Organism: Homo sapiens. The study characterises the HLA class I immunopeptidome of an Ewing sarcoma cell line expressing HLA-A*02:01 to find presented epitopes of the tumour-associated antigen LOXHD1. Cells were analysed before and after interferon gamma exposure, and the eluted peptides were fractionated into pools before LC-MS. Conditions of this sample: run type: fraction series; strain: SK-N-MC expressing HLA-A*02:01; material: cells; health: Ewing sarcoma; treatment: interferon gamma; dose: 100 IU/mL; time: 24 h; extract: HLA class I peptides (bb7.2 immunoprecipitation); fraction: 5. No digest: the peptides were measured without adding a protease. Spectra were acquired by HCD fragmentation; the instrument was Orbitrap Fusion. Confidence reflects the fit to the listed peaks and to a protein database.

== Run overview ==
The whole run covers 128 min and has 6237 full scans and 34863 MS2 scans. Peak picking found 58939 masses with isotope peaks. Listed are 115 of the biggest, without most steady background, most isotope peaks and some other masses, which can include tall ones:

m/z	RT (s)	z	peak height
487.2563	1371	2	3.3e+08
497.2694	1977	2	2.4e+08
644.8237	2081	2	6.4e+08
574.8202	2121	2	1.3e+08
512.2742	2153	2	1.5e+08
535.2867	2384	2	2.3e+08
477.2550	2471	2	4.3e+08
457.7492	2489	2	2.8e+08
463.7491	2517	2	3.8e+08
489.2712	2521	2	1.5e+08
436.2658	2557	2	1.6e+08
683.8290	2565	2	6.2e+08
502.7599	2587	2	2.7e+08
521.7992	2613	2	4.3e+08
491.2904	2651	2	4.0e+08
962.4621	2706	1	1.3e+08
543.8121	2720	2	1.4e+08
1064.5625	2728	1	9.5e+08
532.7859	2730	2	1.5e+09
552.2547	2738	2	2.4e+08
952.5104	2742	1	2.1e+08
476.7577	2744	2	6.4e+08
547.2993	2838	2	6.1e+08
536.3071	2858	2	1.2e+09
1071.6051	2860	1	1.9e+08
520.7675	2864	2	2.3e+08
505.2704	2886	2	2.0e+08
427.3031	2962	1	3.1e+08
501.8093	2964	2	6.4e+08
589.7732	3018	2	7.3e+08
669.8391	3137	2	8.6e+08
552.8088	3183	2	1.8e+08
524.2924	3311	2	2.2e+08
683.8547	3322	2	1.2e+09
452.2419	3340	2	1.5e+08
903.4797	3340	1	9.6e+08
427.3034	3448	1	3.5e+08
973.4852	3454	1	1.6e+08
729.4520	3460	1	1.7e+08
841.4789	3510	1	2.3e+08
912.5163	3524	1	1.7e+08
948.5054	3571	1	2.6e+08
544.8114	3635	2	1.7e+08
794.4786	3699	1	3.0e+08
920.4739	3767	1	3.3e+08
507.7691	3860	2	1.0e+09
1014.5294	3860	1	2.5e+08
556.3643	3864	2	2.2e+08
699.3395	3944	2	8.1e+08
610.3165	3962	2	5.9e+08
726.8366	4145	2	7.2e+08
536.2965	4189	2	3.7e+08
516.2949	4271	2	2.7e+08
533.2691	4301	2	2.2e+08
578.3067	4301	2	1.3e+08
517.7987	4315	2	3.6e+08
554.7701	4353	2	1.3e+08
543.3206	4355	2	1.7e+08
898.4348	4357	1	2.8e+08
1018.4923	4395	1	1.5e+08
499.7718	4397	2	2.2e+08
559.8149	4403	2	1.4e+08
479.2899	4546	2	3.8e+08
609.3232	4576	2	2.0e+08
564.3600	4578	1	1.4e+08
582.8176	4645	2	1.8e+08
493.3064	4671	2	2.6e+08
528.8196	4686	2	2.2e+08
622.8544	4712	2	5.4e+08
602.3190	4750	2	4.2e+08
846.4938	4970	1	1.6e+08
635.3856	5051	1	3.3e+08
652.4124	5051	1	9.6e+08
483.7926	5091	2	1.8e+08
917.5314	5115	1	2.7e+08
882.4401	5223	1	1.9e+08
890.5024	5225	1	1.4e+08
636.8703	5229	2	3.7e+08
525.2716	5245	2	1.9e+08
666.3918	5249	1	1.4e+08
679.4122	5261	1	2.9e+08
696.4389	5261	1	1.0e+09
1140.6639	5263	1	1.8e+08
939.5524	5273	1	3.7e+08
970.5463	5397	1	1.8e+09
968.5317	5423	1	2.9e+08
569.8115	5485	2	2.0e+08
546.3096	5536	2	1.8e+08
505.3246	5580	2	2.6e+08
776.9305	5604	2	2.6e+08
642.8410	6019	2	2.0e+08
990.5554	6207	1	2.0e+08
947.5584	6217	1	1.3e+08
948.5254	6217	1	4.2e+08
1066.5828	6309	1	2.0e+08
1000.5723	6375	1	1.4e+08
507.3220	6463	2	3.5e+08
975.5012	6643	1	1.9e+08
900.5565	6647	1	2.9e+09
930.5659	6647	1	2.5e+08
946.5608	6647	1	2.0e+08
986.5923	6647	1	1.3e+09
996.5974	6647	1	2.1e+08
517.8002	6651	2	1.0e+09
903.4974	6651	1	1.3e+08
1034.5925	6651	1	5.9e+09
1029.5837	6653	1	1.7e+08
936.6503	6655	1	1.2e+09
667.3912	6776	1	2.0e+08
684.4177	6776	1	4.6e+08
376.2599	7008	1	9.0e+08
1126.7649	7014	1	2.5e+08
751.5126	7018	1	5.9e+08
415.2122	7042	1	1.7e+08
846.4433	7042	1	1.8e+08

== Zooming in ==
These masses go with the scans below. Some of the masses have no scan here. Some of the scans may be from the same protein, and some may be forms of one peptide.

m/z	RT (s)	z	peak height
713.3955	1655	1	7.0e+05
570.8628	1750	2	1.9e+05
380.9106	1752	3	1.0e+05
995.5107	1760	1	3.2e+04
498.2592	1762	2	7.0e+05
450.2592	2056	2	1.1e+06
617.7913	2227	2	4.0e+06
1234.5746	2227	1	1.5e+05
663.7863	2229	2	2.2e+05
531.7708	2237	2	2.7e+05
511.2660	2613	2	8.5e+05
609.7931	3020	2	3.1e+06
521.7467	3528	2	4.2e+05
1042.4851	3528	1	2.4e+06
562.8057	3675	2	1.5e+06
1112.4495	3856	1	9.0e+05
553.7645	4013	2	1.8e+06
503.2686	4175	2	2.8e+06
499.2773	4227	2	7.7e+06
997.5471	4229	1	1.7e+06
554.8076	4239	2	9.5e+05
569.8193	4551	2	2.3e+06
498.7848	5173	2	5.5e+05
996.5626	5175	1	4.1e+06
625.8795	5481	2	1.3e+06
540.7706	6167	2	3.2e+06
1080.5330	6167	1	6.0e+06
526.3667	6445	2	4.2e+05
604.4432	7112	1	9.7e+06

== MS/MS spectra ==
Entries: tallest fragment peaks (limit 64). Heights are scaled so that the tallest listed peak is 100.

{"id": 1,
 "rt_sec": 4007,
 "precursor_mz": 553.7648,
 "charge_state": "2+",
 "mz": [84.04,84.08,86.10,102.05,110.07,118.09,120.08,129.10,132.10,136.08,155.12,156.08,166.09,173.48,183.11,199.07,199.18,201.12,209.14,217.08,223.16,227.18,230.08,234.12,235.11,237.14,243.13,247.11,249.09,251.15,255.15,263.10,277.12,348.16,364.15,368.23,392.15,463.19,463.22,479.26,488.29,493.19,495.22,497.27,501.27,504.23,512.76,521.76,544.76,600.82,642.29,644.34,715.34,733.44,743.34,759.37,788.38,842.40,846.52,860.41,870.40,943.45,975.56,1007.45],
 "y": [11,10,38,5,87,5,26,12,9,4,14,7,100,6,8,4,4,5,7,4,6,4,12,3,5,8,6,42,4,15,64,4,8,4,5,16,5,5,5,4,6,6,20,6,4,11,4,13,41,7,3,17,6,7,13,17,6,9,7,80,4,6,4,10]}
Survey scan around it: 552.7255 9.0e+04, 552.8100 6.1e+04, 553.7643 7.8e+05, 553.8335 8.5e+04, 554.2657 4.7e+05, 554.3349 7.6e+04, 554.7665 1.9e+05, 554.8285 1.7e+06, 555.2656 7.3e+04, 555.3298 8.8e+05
Likeliest peptide: VM[Oxidation]TDFELHV [almost certain]
Source protein: SWI/SNF-related matrix-associated actin-dependent regulator of chromatin subfamily A containing DEAD/H box 1 (SMARCAD1, Q9H4L7)
Peak identities: 118.09 y1; 255.15 y2; 368.23 y3; 497.27 y4; 644.34 y5; 759.37 y6; 860.41 y7; 1007.45 y8; 504.23 y8++; 247.11 b2; 348.16 b3; 463.19 b4; 495.22 b8++; 237.14 y2-H2O; 479.26 y4-H2O; 842.40 y7-H2O; 943.45 y8-CH4SO; 183.11 b2-CH4SO; 788.38 b7-CH4SO; 521.76 precursor-CH4SO++; 544.76 precursor-H2O++; 199.07 internal-TD-H2O; 217.08 internal-TD; 223.16 internal-LH-CO; 235.11 internal-DF-CO; 243.13 internal-EL; 249.09 internal-M[Oxidation]T; 251.15 internal-LH; 263.10 internal-DF; 277.12 internal-FE; 364.15 internal-TDF; 392.15 internal-DFE; 493.19 internal-TDFE; 84.04 imm E-H2O; 86.10 imm L/I; 102.05 imm E; 110.07 imm H; 120.08 imm F

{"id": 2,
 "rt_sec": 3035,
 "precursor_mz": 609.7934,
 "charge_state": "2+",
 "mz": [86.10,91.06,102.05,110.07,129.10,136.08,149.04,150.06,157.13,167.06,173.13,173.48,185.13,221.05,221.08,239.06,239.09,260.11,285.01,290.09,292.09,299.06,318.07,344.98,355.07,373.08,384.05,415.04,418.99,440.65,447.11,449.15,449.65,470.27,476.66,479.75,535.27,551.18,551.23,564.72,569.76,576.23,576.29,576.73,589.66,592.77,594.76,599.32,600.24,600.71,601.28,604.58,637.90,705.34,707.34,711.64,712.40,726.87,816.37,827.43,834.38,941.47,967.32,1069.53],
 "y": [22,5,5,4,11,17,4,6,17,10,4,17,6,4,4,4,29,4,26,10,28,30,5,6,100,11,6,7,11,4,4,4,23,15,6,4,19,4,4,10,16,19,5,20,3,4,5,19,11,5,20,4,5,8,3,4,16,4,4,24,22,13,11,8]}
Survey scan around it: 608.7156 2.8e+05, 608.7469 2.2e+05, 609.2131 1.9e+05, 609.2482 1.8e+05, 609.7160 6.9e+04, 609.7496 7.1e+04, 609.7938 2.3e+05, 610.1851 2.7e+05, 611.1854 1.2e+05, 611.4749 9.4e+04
Likeliest peptide: RVVDELDNQM [almost certain]
Source protein: Adenylate kinase isoenzyme 6 (AK6, Q9Y3D8)
Peak identities: 150.06 y1; 470.27 b4; 599.32 b5; 712.40 b6; 827.43 b7; 941.47 b8; 1069.53 b9; 535.27 b9++; 260.11 y2-H2O; 601.28 precursor-NH3++; 86.10 imm L/I; 102.05 imm E

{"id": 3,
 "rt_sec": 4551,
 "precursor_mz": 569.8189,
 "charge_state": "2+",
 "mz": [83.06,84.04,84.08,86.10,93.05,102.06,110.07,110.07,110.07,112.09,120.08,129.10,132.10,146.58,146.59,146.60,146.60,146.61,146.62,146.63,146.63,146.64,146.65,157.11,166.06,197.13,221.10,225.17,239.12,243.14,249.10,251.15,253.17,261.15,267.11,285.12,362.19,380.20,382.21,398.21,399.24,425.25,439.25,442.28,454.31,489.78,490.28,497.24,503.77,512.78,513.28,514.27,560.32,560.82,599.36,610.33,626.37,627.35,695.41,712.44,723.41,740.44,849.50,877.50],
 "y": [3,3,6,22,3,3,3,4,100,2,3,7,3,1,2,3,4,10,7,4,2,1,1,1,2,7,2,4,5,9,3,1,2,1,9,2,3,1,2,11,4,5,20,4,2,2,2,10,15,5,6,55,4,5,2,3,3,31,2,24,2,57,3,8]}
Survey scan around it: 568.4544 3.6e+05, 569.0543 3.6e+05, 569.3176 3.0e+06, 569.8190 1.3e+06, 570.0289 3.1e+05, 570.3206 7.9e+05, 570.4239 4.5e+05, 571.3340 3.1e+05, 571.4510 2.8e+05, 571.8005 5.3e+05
Likeliest peptide: not identified

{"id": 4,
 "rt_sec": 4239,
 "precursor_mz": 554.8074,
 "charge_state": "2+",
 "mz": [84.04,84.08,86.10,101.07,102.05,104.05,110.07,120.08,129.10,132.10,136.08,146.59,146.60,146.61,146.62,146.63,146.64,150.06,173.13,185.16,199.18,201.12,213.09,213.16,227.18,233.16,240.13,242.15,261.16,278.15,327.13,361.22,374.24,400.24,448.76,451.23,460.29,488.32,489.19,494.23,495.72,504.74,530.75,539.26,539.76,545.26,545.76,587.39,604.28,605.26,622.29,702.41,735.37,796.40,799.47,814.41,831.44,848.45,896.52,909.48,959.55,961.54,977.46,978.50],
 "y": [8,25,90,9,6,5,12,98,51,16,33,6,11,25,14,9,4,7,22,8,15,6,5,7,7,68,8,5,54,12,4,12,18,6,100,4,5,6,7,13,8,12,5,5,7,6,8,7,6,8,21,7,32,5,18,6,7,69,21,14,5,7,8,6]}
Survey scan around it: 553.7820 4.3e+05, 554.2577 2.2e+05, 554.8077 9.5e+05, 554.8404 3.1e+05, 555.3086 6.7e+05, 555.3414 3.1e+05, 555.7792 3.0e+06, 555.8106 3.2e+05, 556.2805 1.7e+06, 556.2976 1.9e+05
Likeliest peptide: FLLIQSEKM [almost certain]
Source protein: Intraflagellar transport protein 56 (IFT56, A0AVF1)
Peak identities: 150.06 y1; 278.15 y2; 494.23 y4; 622.29 y5; 735.37 y6; 848.45 y7; 961.54 y8; 261.16 b2; 374.24 b3; 702.41 b6; 959.55 b8; 604.28 y5-H2O; 605.26 y5-NH3; 233.16 a2; 199.18 internal-LL-CO; 227.18 internal-LL; 242.15 internal-IQ; 84.04 imm E-H2O; 84.08 imm K-NH3; 86.10 imm L/I; 101.07 imm Q; 102.05 imm E; 104.05 imm M; 120.08 imm F

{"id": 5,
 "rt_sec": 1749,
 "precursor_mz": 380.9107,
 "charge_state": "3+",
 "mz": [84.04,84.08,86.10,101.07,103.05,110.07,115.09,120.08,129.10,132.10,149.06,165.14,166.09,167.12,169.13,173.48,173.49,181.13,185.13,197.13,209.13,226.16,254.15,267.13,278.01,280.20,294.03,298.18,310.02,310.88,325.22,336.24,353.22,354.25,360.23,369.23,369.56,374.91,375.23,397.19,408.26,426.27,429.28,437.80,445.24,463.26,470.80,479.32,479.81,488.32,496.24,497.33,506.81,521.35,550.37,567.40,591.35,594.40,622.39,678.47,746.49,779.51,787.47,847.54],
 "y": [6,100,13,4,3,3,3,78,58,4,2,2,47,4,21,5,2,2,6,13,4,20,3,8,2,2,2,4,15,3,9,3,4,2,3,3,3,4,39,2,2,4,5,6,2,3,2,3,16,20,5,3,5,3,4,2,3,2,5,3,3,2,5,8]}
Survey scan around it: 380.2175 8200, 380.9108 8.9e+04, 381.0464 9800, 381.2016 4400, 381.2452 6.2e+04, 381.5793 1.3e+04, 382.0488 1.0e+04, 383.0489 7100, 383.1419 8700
Likeliest peptide: KPKPVKPVTF [almost certain]
Source protein: CDK-activating kinase assembly factor MAT1 (MNAT1, P51948)
Peak identities: 166.09 y1; 267.13 y2; 463.26 y4; 591.35 y5; 787.47 y7; 506.81 y9++; 226.16 b2; 354.25 b3; 550.37 b5; 678.47 b6; 437.80 b8++; 488.32 b9++; 445.24 y4-H2O; 209.13 b2-NH3; 336.24 b3-H2O; 429.28 b8-NH3++; 479.32 b9-H2O++; 479.81 b9-NH3++; 374.91 precursor-H2O+++; 375.23 precursor-NH3+++; 169.13 internal-PV-CO; 197.13 internal-PV; 298.18 internal-PVT; 325.22 internal-KPV; 426.27 internal-KPVT; 521.35 internal-PVKPV; 622.39 internal-PVKPVT; 84.08 imm K-NH3; 120.08 imm F

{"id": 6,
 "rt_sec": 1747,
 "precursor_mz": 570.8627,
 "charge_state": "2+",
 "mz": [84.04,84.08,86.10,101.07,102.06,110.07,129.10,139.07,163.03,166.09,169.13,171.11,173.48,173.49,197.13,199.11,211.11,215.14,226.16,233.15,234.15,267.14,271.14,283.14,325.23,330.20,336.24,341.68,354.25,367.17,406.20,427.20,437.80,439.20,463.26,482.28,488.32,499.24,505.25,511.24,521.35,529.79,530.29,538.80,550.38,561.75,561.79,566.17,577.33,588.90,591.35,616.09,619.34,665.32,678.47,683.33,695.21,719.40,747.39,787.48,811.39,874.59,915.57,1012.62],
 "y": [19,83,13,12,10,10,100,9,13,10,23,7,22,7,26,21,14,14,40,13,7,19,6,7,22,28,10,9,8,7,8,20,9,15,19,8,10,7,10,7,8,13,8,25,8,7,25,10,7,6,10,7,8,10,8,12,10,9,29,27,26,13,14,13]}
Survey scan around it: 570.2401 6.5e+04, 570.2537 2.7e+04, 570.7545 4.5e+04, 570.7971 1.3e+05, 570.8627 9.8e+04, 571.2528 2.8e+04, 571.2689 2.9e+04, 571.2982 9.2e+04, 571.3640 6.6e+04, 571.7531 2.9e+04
The same neutral mass as scan 5, at another charge and at about the same time. Shared peaks include scan 5's b5, b6, b8++, b9++, y1, y2, y4 and y7.
Likeliest peptide: KPKPVKPVTF [almost certain]
Source protein: CDK-activating kinase assembly factor MAT1 (MNAT1, P51948)
Peak identities: 166.09 y1; 267.14 y2; 463.26 y4; 787.48 y7; 915.57 y8; 1012.62 y9; 226.16 b2; 354.25 b3; 550.38 b5; 678.47 b6; 874.59 b8; 437.80 b8++; 488.32 b9++; 336.24 b3-H2O; 325.23 internal-KPV; 521.35 internal-PVKPV; 84.08 imm K-NH3

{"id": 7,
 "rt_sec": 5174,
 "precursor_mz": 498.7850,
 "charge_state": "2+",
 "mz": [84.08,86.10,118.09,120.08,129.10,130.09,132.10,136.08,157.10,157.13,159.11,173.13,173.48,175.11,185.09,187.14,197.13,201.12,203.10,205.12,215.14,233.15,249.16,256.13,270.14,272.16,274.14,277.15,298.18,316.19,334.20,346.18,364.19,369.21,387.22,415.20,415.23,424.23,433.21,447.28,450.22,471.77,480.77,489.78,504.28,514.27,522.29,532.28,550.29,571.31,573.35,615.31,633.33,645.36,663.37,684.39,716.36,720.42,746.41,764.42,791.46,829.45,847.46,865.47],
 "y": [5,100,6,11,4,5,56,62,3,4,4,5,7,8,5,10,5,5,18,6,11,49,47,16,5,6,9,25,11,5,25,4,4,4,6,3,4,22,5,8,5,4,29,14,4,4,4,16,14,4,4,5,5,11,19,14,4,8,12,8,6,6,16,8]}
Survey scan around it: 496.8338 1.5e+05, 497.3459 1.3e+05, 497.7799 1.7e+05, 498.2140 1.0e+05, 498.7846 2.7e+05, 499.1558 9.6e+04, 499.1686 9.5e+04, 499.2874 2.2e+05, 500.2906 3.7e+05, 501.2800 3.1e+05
Likeliest peptide: YLSSVITTI [almost certain]
Source protein: Solute carrier organic anion transporter family member 5A1 (SLCO5A1, Q9H2Y9)
Peak identities: 132.10 y1; 233.15 y2; 334.20 y3; 447.28 y4; 720.42 y7; 277.15 b2; 364.19 b3; 550.29 b5; 663.37 b6; 764.42 b7; 865.47 b8; 215.14 y2-H2O; 316.19 y3-H2O; 346.18 b3-H2O; 433.21 b4-H2O; 532.28 b5-H2O; 645.36 b6-H2O; 746.41 b7-H2O; 847.46 b8-H2O; 249.16 a2; 522.29 a5; 489.78 precursor-H2O++; 173.13 internal-LS-CO; 175.11 internal-TT-CO; 185.09 internal-TT-H2O; 201.12 internal-LS; 203.10 internal-TT; 256.13 internal-SSV-H2O; 274.14 internal-SSV; 387.22 internal-LSSV; 86.10 imm L/I; 136.08 imm Y

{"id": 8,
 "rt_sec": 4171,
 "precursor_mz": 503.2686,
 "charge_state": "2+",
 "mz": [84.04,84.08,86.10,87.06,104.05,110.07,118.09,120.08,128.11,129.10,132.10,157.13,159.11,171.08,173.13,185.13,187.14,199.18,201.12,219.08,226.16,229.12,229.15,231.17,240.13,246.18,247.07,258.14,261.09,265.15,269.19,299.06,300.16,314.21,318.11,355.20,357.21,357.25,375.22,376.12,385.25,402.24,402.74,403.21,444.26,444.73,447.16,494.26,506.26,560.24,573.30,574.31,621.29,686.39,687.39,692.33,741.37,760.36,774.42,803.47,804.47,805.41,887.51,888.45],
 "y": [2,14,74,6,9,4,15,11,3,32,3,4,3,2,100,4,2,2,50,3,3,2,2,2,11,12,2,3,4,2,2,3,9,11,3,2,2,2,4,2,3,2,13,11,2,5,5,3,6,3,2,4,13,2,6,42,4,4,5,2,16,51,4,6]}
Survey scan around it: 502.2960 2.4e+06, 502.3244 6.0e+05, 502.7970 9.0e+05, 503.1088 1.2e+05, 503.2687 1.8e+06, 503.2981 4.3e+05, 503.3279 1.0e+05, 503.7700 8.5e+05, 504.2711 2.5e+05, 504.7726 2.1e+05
Likeliest peptide: SLIADMEKV [almost certain]
Source protein: Tigger transposable element-derived protein 1 (TIGD1, Q96MW7)
Peak identities: 118.09 y1; 246.18 y2; 375.22 y3; 506.26 y4; 621.29 y5; 692.33 y6; 805.41 y7; 403.21 y7++; 201.12 b2; 314.21 b3; 385.25 b4; 760.36 b7; 888.45 b8; 444.73 b8++; 229.15 y2-NH3; 357.21 y3-H2O; 173.13 a2; 357.25 a4; 494.26 precursor-H2O++; 157.13 internal-IA-CO; 185.13 internal-IA; 219.08 internal-DM-CO; 240.13 internal-EK-H2O; 247.07 internal-DM; 258.14 internal-EK; 261.09 internal-ME; 300.16 internal-IAD; 318.11 internal-ADM; 376.12 internal-DME; 447.16 internal-ADME; 84.04 imm E-H2O; 84.08 imm K-NH3; 86.10 imm L/I; 104.05 imm M

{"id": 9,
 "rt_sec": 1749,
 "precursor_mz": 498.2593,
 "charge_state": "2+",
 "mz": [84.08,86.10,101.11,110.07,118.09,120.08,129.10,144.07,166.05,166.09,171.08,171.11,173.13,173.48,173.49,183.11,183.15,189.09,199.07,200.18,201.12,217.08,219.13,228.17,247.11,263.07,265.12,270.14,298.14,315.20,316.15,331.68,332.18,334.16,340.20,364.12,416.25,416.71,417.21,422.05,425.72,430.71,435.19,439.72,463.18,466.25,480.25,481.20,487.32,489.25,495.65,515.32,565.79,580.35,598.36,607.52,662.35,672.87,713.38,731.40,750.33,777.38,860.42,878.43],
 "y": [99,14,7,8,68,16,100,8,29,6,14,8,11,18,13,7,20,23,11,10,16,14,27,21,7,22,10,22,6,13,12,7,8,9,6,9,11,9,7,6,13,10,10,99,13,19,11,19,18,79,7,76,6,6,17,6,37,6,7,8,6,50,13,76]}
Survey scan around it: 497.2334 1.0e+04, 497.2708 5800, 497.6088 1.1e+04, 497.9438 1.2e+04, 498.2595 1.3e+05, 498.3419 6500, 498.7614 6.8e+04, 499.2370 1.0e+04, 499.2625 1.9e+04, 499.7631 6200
Likeliest peptide: KVSTVM[Oxidation]DTV [almost certain]
Source protein: Complex I assembly factor ACAD9, mitochondrial (ACAD9, Q9H845)
Peak identities: 118.09 y1; 219.13 y2; 334.16 y3; 481.20 y4; 228.17 b2; 315.20 b3; 416.25 b4; 515.32 b5; 662.35 b6; 331.68 b6++; 777.38 b7; 878.43 b8; 439.72 b8++; 201.12 y2-H2O; 316.15 y3-H2O; 463.18 y4-H2O; 750.33 y7-H2O; 598.36 b6-CH4SO; 713.38 b7-CH4SO; 860.42 b8-H2O; 430.71 b8-H2O++; 101.11 a1; 200.18 a2; 487.32 a5; 489.25 precursor-H2O++; 171.08 internal-ST-H2O; 189.09 internal-ST; 199.07 internal-DT-H2O; 217.08 internal-DT; 247.11 internal-VM[Oxidation]; 263.07 internal-M[Oxidation]D; 364.12 internal-M[Oxidation]DT; 435.19 internal-STVM[Oxidation]; 84.08 imm K-NH3

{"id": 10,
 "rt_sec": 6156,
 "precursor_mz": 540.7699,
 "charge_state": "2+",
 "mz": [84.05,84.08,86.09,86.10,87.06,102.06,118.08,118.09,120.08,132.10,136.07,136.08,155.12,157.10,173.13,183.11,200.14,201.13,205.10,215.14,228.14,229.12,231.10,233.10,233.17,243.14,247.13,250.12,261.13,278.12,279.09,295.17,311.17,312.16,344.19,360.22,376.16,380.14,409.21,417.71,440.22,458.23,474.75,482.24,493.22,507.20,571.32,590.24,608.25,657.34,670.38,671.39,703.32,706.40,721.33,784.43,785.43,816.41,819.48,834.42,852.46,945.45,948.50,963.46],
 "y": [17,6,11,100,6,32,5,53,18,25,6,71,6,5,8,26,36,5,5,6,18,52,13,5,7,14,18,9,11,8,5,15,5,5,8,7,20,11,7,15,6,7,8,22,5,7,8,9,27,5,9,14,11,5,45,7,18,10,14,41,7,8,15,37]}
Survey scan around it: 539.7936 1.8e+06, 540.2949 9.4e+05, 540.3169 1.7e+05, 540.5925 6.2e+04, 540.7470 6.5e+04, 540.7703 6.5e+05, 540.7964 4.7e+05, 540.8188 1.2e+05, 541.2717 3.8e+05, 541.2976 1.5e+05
Likeliest peptide: TMM[Oxidation]LDILEV [highly likely]
Source protein: SWI/SNF-related matrix-associated actin-dependent regulator of chromatin subfamily A containing DEAD/H box 1 (SMARCAD1, Q9H4L7)
Peak identities: 118.09 y1; 247.13 y2; 360.22 y3; 233.10 b2; 380.14 b3; 493.22 b4; 608.25 b5; 721.33 b6; 834.42 b7; 963.46 b8; 229.12 y2-H2O; 590.24 b5-H2O; 657.34 b6-CH4SO; 703.32 b6-H2O; 816.41 b7-H2O; 945.45 b8-H2O; 205.10 a2; 215.14 internal-LE-CO; 243.14 internal-LE; 261.13 internal-M[Oxidation]L; 279.09 internal-MM[Oxidation]; 376.16 internal-M[Oxidation]LD; 507.20 internal-MM[Oxidation]LD; 84.05 imm E-H2O; 86.10 imm L/I; 102.06 imm E

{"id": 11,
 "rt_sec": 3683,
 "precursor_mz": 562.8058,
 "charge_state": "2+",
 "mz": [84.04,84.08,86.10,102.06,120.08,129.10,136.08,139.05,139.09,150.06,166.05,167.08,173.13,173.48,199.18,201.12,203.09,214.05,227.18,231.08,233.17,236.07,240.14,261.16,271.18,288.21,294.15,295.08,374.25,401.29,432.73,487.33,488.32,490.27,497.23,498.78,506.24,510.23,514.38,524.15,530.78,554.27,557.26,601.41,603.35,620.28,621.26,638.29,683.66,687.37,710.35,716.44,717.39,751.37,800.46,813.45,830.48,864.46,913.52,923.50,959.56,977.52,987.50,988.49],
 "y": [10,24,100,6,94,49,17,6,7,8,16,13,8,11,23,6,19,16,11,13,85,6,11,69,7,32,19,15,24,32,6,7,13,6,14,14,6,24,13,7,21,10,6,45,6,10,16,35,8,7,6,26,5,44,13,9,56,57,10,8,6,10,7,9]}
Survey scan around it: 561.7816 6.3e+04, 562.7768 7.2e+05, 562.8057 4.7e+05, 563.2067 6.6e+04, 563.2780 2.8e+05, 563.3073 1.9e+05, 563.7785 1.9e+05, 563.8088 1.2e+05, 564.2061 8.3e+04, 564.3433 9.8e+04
Against scan 4, the neutral mass is about 16.00 Da heavier. Recurring here: scan 4's b2, b3 and b8. Moved by the same mass: that scan's y1 to 166.05, y2 to 294.15, y4 to 510.23, y5 to 638.29, y6 to 751.37.
Likeliest peptide: FLLIQSEKM[Oxidation] [almost certain]
Source protein: Intraflagellar transport protein 56 (IFT56, A0AVF1)
Peak identities: 166.05 y1; 294.15 y2; 510.23 y4; 638.29 y5; 751.37 y6; 864.46 y7; 432.73 y7++; 261.16 b2; 374.25 b3; 487.33 b4; 959.56 b8; 620.28 y5-H2O; 621.26 y5-NH3; 687.37 y6-CH4SO; 800.46 y7-CH4SO; 813.45 b7-H2O; 233.17 a2; 199.18 internal-LL-CO; 227.18 internal-LL; 84.04 imm E-H2O; 84.08 imm K-NH3; 86.10 imm L/I; 102.06 imm E; 120.08 imm F

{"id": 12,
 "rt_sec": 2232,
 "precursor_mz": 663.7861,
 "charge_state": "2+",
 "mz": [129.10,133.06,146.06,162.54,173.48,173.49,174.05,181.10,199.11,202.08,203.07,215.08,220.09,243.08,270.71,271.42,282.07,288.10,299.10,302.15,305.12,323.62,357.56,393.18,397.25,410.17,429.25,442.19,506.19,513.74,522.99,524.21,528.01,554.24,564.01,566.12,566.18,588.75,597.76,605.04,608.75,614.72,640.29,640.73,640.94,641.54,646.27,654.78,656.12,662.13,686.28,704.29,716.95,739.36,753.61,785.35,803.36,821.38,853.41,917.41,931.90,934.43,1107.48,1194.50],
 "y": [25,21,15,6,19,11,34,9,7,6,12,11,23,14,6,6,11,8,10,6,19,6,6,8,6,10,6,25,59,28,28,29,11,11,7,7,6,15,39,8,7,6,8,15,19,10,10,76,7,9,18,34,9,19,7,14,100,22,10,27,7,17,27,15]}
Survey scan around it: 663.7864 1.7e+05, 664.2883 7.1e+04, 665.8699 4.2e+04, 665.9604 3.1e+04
Likeliest peptide: none found

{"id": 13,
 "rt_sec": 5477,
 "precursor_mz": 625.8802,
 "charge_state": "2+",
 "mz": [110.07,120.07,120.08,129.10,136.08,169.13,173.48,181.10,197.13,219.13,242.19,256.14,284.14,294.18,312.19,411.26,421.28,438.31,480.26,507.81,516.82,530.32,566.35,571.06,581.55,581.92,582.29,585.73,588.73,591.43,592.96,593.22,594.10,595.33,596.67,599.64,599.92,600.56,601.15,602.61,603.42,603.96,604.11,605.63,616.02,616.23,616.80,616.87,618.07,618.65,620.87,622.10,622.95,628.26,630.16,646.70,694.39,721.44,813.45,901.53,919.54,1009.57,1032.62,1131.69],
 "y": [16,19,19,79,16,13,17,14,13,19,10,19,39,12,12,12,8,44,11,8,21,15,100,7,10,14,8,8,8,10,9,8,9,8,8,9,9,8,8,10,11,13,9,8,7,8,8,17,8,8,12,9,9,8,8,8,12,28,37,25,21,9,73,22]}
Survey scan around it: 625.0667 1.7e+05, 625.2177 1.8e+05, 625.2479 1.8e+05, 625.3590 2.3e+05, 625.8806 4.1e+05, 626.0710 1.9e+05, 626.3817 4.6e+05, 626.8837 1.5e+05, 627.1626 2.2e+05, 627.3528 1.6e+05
Likeliest peptide: KLPVPWPTLVT [almost certain]
Source protein: Green fluorescent protein (GFP, P42212, Aequorea victoria)
Peak identities: 120.07 y1; 219.13 y2; 530.32 y5; 813.45 y7; 1009.57 y9; 242.19 b2; 438.31 b4; 721.44 b6; 919.54 b8; 1032.62 b9; 516.82 b9++; 1131.69 b10; 566.35 b10++; 421.28 b4-NH3; 901.53 b8-H2O; 507.81 b9-H2O++; 616.87 precursor-H2O++; 169.13 internal-PV-CO; 197.13 internal-PV; 256.14 internal-PW-CO; 284.14 internal-PW; 294.18 internal-PVP; 312.19 internal-PTL; 411.26 internal-PTLV; 480.26 internal-PVPW; 595.33 internal-PWPTL; 694.39 internal-PWPTLV

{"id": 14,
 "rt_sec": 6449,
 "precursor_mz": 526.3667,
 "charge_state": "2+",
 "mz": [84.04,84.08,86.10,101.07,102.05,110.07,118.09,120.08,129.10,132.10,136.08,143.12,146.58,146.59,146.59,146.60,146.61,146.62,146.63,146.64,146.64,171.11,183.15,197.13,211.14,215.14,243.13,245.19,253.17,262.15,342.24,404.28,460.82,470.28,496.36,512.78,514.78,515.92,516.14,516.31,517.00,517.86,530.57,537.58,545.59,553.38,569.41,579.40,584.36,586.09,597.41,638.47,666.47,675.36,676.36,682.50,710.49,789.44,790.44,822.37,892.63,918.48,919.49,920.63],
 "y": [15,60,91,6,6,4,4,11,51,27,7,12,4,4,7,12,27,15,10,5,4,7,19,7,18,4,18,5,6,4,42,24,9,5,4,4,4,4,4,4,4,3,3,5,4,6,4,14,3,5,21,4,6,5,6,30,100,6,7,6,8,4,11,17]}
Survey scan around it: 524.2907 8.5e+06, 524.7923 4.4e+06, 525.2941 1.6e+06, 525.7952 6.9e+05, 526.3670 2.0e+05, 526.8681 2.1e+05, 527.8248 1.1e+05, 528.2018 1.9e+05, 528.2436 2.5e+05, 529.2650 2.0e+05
Likeliest peptide: RLLLTLPLL [almost certain]
Source protein: Steroid hormone receptor ERR1 (ESRRA, P11474)
Peak identities: 132.10 y1; 245.19 y2; 342.24 y3; 496.36 b4; 597.41 b5; 710.49 b6; 404.28 b7++; 920.63 b8; 460.82 b8++; 253.17 b2-NH3; 579.40 b5-H2O; 569.41 a5; 682.50 a6; 892.63 a8; 183.15 internal-LP-CO; 197.13 internal-LT-H2O; 211.14 internal-LP; 215.14 internal-LT; 86.10 imm L/I

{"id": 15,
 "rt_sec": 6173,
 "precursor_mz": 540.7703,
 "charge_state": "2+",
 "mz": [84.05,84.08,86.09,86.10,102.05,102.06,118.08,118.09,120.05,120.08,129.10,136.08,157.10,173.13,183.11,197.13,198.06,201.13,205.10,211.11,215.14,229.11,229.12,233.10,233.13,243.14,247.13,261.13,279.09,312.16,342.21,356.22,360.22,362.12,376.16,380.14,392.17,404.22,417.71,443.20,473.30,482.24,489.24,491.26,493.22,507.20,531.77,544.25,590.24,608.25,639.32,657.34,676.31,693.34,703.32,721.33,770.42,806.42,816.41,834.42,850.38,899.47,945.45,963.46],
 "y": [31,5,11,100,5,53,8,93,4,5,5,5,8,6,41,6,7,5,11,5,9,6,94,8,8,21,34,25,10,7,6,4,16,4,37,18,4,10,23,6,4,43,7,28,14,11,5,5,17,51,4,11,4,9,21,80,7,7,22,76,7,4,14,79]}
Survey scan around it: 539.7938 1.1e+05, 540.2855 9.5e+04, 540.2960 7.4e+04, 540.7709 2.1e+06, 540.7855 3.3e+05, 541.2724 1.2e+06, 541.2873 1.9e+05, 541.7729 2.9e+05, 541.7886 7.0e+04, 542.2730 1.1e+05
Same precursor as scan 10 and at about the same time. Recurring here: scan 10's b4, b5, b6, b7, b8, y1, y2 and y3.
Likeliest peptide: TMM[Oxidation]LDILEV [almost certain]
Source protein: SWI/SNF-related matrix-associated actin-dependent regulator of chromatin subfamily A containing DEAD/H box 1 (SMARCAD1, Q9H4L7)
Peak identities: 118.09 y1; 247.13 y2; 360.22 y3; 473.30 y4; 233.10 b2; 380.14 b3; 493.22 b4; 608.25 b5; 721.33 b6; 834.42 b7; 963.46 b8; 229.12 y2-H2O; 342.21 y3-H2O; 362.12 b3-H2O; 544.25 b5-CH4SO; 590.24 b5-H2O; 657.34 b6-CH4SO; 703.32 b6-H2O; 770.42 b7-CH4SO; 816.41 b7-H2O; 899.47 b8-CH4SO; 945.45 b8-H2O; 205.10 a2; 693.34 a6; 806.42 a7; 531.77 precursor-H2O++; 215.14 internal-LE-CO; 233.13 internal-M[Oxidation]L-CO; 243.14 internal-LE; 261.13 internal-M[Oxidation]L; 279.09 internal-MM[Oxidation]; 356.22 internal-ILE; 376.16 internal-M[Oxidation]LD; 392.17 internal-MM[Oxidation]L; 489.24 internal-M[Oxidation]LDI; 507.20 internal-MM[Oxidation]LD; 84.05 imm E-H2O; 86.10 imm L/I; 102.06 imm E

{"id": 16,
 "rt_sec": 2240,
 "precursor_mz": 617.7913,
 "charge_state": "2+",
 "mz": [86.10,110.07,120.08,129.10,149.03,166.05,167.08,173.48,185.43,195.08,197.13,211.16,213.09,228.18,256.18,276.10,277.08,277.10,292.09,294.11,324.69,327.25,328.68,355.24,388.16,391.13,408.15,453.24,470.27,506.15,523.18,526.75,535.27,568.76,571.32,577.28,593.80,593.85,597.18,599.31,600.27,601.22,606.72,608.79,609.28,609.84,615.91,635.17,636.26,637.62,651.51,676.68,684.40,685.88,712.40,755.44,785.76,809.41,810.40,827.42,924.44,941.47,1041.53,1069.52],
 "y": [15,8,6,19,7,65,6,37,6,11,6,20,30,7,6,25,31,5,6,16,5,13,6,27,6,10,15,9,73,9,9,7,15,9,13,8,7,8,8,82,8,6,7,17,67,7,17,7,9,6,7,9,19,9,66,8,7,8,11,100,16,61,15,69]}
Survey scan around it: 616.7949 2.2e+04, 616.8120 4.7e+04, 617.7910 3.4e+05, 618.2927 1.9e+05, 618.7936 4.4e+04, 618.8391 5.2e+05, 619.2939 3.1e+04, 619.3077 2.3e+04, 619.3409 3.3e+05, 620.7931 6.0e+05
Relative to scan 2, the neutral mass is about 16.00 Da heavier. Shared peaks include that scan's b4, b5, b6, b7, b8, b9 and b9++. Shifted by that mass: scan 2's y1 to 166.05.
Likeliest peptide: RVVDELDNQM[Oxidation] [almost certain]
Source protein: Adenylate kinase isoenzyme 6 (AK6, Q9Y3D8)
Peak identities: 166.05 y1; 294.11 y2; 408.15 y3; 523.18 y4; 636.26 y5; 256.18 b2; 355.24 b3; 470.27 b4; 599.31 b5; 712.40 b6; 827.42 b7; 941.47 b8; 1069.52 b9; 535.27 b9++; 276.10 y2-H2O; 277.08 y2-NH3; 391.13 y3-NH3; 506.15 y4-NH3; 453.24 b4-NH3; 809.41 b7-H2O; 810.40 b7-NH3; 924.44 b8-NH3; 526.75 b9-NH3++; 228.18 a2; 327.25 a3; 571.32 a5; 684.40 a6; 1041.53 a9; 608.79 precursor-H2O++; 609.28 precursor-NH3++; 86.10 imm L/I

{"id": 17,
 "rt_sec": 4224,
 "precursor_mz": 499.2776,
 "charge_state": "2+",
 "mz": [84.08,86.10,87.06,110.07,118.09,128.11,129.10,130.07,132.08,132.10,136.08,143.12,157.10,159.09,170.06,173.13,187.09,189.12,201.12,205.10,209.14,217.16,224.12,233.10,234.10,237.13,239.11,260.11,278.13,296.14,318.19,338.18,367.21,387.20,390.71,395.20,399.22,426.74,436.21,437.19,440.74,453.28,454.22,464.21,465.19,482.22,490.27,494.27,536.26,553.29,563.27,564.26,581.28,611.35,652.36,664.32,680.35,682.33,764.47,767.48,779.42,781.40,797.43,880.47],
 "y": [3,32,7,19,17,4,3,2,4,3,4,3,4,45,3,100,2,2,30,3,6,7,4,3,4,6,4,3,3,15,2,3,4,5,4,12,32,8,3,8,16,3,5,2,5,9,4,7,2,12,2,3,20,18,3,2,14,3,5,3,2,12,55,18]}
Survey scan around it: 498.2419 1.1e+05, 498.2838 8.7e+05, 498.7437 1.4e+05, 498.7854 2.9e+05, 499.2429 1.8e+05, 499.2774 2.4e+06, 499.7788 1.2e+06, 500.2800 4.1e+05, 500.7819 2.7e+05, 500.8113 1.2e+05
Likeliest peptide: SLWGTHVVV [almost certain]
Source protein: Cobalamin trafficking protein CblD (MMADHC, Q9H3L0)
Peak identities: 118.09 y1; 217.16 y2; 453.28 y4; 611.35 y6; 797.43 y7; 399.22 y7++; 201.12 b2; 387.20 b3; 682.33 b6; 781.40 b7; 880.47 b8; 440.74 b8++; 779.42 y7-H2O; 664.32 b6-H2O; 173.13 a2; 490.27 precursor-H2O++; 209.14 internal-HV-CO; 237.13 internal-HV; 239.11 internal-TH; 278.13 internal-GTH-H2O; 296.14 internal-GTH; 338.18 internal-THV; 395.20 internal-GTHV; 482.22 internal-WGTH; 86.10 imm L/I; 110.07 imm H; 159.09 imm W

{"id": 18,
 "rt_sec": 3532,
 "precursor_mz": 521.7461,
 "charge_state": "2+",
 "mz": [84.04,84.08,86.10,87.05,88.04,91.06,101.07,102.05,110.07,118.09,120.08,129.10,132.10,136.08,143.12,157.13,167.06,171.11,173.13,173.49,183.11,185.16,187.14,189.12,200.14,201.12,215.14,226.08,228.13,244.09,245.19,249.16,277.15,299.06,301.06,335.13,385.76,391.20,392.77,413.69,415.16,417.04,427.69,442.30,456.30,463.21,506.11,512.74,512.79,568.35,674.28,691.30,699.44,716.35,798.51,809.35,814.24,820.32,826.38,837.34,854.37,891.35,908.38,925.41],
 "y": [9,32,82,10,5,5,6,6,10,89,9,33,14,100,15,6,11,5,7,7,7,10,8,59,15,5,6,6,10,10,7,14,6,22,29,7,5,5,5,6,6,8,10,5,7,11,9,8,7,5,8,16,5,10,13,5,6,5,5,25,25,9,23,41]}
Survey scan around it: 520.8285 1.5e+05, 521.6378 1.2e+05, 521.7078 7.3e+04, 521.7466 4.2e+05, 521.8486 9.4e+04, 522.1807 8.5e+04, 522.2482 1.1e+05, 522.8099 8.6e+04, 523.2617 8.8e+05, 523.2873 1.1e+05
Likeliest peptide: YLNENGYAV [highly likely]
Source protein: Solute carrier organic anion transporter family member 5A1 (SLCO5A1, Q9H2Y9)
Peak identities: 118.09 y1; 189.12 y2; 277.15 b2; 391.20 b3; 691.30 b6; 854.37 b7; 925.41 b8; 171.11 y2-H2O; 674.28 b6-NH3; 837.34 b7-NH3; 908.38 b8-NH3; 249.16 a2; 826.38 a7; 512.74 precursor-H2O++; 200.14 internal-LN-CO; 226.08 internal-NE-H2O; 228.13 internal-LN; 244.09 internal-NE; 335.13 internal-NGY; 415.16 internal-NENG; 84.04 imm E-H2O; 86.10 imm L/I; 87.05 imm N; 102.05 imm E; 136.08 imm Y

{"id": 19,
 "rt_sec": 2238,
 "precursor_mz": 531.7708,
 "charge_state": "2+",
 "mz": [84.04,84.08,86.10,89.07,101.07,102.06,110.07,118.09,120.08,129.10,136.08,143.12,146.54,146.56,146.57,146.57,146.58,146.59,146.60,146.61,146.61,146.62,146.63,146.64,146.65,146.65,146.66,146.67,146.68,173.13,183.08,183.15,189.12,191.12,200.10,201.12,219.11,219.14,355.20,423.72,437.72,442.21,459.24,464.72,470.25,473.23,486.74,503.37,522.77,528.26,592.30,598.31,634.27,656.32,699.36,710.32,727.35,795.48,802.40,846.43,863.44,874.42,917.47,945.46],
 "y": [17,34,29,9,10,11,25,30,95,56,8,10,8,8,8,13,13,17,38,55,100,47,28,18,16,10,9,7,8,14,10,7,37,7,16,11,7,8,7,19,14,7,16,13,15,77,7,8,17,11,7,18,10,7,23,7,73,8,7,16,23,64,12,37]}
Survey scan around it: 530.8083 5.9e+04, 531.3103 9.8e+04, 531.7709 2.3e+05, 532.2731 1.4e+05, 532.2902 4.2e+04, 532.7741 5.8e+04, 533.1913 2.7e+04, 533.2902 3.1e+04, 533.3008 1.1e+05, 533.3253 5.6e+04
Likeliest peptide: AQNRQEFAV [almost certain]
Source protein: Tetratricopeptide repeat protein 19, mitochondrial (TTC19, Q6DKK2)
Peak identities: 118.09 y1; 189.12 y2; 863.44 y7; 200.10 b2; 470.25 b4; 598.31 b5; 727.35 b6; 874.42 b7; 437.72 b7++; 945.46 b8; 473.23 b8++; 183.08 b2-NH3; 710.32 b6-NH3; 464.72 b8-NH3++; 699.36 a6; 846.43 a7; 917.47 a8; 522.77 precursor-H2O++; 191.12 internal-FA-CO; 219.11 internal-FA; 528.26 internal-NRQE; 84.04 imm E-H2O; 101.07 imm Q; 102.06 imm E; 120.08 imm F

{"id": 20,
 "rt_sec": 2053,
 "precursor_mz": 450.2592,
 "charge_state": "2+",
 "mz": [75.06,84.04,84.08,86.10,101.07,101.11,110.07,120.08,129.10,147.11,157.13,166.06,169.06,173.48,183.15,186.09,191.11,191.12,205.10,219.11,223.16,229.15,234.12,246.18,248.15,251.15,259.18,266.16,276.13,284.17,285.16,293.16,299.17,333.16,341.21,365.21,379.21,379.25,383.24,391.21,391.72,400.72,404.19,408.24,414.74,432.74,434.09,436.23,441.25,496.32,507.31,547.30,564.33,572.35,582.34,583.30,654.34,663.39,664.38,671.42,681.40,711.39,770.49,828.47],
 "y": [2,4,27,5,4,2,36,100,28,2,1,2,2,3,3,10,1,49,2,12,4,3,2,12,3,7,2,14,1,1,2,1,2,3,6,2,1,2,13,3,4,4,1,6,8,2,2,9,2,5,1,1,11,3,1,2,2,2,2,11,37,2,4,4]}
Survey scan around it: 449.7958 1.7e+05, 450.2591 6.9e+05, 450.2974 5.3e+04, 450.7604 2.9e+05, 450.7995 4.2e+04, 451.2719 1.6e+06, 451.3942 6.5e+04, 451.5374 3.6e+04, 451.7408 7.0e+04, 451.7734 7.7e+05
Likeliest peptide: AFGQLHKV [highly likely]
Source protein: Interleukin enhancer-binding factor 3 (ILF3, Q12906)
Peak identities: 246.18 y2; 383.24 y3; 496.32 y4; 681.40 y6; 341.21 y6++; 828.47 y7; 414.74 y7++; 219.11 b2; 276.13 b3; 404.19 b4; 654.34 b6; 391.72 b7++; 229.15 y2-NH3; 664.38 y6-NH3; 191.12 a2; 441.25 precursor-H2O++; 186.09 internal-GQ; 205.10 internal-FG; 223.16 internal-LH-CO; 251.15 internal-LH; 266.16 internal-HK; 299.17 internal-GQL; 333.16 internal-FGQ; 379.21 internal-QLH; 379.25 internal-LHK; 436.23 internal-GQLH; 84.04 imm Q-NH3; 84.08 imm K-NH3; 86.10 imm L/I; 101.07 imm Q; 101.11 imm K; 110.07 imm H; 120.08 imm F

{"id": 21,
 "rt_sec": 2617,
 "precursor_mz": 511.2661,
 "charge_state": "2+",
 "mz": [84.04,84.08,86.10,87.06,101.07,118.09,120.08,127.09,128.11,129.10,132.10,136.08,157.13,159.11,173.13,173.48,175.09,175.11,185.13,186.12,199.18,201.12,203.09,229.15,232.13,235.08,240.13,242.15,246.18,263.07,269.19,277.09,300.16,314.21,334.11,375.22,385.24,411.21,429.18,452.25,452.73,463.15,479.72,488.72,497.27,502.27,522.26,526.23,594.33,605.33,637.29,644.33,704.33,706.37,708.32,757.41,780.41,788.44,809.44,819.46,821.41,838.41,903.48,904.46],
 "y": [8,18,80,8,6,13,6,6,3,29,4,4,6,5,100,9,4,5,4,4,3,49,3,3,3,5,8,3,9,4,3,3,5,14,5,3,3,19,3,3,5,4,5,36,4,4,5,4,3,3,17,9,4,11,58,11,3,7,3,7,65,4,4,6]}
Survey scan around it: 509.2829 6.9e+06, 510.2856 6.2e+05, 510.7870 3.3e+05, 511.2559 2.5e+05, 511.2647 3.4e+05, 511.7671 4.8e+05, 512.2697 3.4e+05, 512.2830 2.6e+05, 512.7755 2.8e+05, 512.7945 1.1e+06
Compared with scan 8, this peptide measures about 16.00 Da heavier. Shared peaks include that scan's b2, b3, b4, y1, y2 and y3. Moved by the same mass, divided by the ion's charge: scan 8's b8++ to 452.73, y4 to 522.26, y5 to 637.29, y6 to 708.32, y7 to 821.41.
Likeliest peptide: SLIADM[Oxidation]EKV [almost certain]
Source protein: Tigger transposable element-derived protein 1 (TIGD1, Q96MW7)
Peak identities: 118.09 y1; 246.18 y2; 375.22 y3; 522.26 y4; 637.29 y5; 708.32 y6; 821.41 y7; 411.21 y7++; 201.12 b2; 314.21 b3; 385.24 b4; 452.73 b8++; 229.15 y2-NH3; 644.33 y6-CH4SO; 757.41 y7-CH4SO; 173.13 a2; 157.13 internal-IA-CO; 185.13 internal-IA; 235.08 internal-DM[Oxidation]-CO; 263.07 internal-DM[Oxidation]; 277.09 internal-M[Oxidation]E; 300.16 internal-IAD; 334.11 internal-ADM[Oxidation]; 463.15 internal-ADM[Oxidation]E; 84.04 imm E-H2O; 84.08 imm K-NH3; 86.10 imm L/I

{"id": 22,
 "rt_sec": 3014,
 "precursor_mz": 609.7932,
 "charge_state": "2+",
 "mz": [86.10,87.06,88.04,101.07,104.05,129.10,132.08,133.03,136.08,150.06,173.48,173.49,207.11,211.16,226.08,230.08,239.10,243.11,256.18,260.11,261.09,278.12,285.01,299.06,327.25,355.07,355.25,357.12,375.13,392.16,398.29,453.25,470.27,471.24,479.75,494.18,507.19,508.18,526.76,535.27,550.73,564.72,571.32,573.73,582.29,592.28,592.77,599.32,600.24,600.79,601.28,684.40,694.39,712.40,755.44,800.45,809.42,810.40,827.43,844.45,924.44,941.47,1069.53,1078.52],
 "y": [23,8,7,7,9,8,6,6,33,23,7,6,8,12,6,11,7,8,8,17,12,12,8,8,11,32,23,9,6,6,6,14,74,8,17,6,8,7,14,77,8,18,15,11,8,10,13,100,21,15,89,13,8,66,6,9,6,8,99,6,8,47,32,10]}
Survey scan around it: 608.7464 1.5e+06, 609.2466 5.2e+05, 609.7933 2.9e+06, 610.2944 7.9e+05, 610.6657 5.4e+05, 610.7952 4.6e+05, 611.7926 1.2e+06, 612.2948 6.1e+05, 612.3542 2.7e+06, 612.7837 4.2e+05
Same precursor as scan 2 and at about the same time. Recurring here: that scan's b4, b5, b6, b7, b8, b9, b9++ and y1.
Likeliest peptide: RVVDELDNQM [almost certain]
Source protein: Adenylate kinase isoenzyme 6 (AK6, Q9Y3D8)
Peak identities: 150.06 y1; 278.12 y2; 392.16 y3; 507.19 y4; 256.18 b2; 355.25 b3; 470.27 b4; 599.32 b5; 712.40 b6; 827.43 b7; 941.47 b8; 471.24 b8++; 1069.53 b9; 535.27 b9++; 260.11 y2-H2O; 261.09 y2-NH3; 375.13 y3-NH3; 453.25 b4-NH3; 582.29 b5-NH3; 694.39 b6-H2O; 809.42 b7-H2O; 810.40 b7-NH3; 924.44 b8-NH3; 526.76 b9-NH3++; 327.25 a3; 571.32 a5; 684.40 a6; 600.79 precursor-H2O++; 601.28 precursor-NH3++; 230.08 internal-DN; 243.11 internal-NQ; 86.10 imm L/I; 87.06 imm N; 88.04 imm D; 101.07 imm Q; 104.05 imm M

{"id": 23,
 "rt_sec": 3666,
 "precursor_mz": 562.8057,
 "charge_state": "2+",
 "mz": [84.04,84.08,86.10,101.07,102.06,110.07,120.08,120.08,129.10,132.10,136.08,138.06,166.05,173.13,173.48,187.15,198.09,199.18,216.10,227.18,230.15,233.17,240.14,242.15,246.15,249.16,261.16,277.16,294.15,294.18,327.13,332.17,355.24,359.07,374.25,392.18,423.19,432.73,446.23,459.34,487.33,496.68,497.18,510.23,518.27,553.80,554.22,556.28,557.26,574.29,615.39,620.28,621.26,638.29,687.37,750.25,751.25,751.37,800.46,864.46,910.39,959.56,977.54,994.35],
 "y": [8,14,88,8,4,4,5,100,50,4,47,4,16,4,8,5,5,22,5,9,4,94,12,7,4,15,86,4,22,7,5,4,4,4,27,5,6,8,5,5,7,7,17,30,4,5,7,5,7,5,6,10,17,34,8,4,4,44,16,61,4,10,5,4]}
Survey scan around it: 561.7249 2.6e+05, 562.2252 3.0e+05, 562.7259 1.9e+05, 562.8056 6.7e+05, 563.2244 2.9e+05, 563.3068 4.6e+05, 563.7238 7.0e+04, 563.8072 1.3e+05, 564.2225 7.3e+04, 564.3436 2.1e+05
Same precursor as scan 11 and at about the same time. Recurring here: scan 11's b8, y1, y2, y4, y5, y6, y7 and y7++.
Likeliest peptide: FLLIQSEKM[Oxidation] [almost certain]
Source protein: Intraflagellar transport protein 56 (IFT56, A0AVF1)
Peak identities: 166.05 y1; 294.15 y2; 423.19 y3; 510.23 y4; 638.29 y5; 751.37 y6; 864.46 y7; 432.73 y7++; 977.54 y8; 261.16 b2; 374.25 b3; 487.33 b4; 615.39 b5; 959.56 b8; 230.15 y2-CH4SO; 446.23 y4-CH4SO; 574.29 y5-CH4SO; 620.28 y5-H2O; 621.26 y5-NH3; 687.37 y6-CH4SO; 800.46 y7-CH4SO; 233.17 a2; 459.34 a4; 553.80 precursor-H2O++; 198.09 internal-QS-H2O; 199.18 internal-LL-CO; 216.10 internal-QS; 227.18 internal-LL; 242.15 internal-IQ; 355.24 internal-LIQ; 84.04 imm E-H2O; 84.08 imm K-NH3; 86.10 imm L/I; 101.07 imm Q; 102.06 imm E; 120.08 imm F

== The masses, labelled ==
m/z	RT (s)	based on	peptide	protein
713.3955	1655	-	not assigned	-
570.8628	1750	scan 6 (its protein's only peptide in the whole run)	KPKPVKPVTF	MNAT1 (rests on one peptide)
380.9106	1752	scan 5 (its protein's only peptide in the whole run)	KPKPVKPVTF	MNAT1 (rests on one peptide)
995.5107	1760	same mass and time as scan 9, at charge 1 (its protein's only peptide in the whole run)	KVSTVM[Oxidation]DTV	ACAD9 (rests on one peptide)
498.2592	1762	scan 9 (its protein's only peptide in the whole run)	KVSTVM[Oxidation]DTV	ACAD9 (rests on one peptide)
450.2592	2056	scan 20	AFGQLHKV	ILF3
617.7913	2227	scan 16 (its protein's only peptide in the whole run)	RVVDELDNQM[Oxidation]	AK6 (rests on one peptide)
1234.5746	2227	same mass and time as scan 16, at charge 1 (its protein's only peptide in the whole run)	RVVDELDNQM[Oxidation]	AK6 (rests on one peptide)
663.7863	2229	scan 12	not assigned	-
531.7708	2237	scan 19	AQNRQEFAV	TTC19
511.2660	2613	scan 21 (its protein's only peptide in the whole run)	SLIADM[Oxidation]EKV	TIGD1 (rests on one peptide)
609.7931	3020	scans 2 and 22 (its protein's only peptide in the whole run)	RVVDELDNQM	AK6 (rests on one peptide)
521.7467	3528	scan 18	YLNENGYAV	SLCO5A1
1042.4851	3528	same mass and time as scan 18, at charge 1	YLNENGYAV	SLCO5A1
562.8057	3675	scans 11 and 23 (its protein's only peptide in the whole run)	FLLIQSEKM[Oxidation]	IFT56 (rests on one peptide)
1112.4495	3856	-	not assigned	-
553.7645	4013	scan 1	VM[Oxidation]TDFELHV	SMARCAD1
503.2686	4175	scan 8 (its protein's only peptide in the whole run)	SLIADMEKV	TIGD1 (rests on one peptide)
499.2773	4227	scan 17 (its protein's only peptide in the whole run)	SLWGTHVVV	MMADHC (rests on one peptide)
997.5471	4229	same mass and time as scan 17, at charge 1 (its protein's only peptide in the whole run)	SLWGTHVVV	MMADHC (rests on one peptide)
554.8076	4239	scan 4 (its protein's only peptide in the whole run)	FLLIQSEKM	IFT56 (rests on one peptide)
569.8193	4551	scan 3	not assigned	-
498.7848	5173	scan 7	YLSSVITTI	SLCO5A1
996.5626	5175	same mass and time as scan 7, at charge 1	YLSSVITTI	SLCO5A1
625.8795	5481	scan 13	KLPVPWPTLVT	GFP
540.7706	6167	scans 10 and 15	TMM[Oxidation]LDILEV	SMARCAD1
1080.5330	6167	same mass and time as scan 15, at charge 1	TMM[Oxidation]LDILEV	SMARCAD1
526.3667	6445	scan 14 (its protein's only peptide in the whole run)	RLLLTLPLL	ESRRA (rests on one peptide)
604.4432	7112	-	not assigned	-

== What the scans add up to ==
- Scans 1, 10 and 15: 2 peptides of SWI/SNF-related matrix-associated actin-dependent regulator of chromatin subfamily A containing DEAD/H box 1 (SMARCAD1, Q9H4L7). These scans cover residues 824-832 and 880-888 of its 1026 residues.
- Scans 7 and 18: 2 peptides of Solute carrier organic anion transporter family member 5A1 (SLCO5A1, Q9H2Y9). These scans cover residues 148-156 and 629-637 of its 848 residues.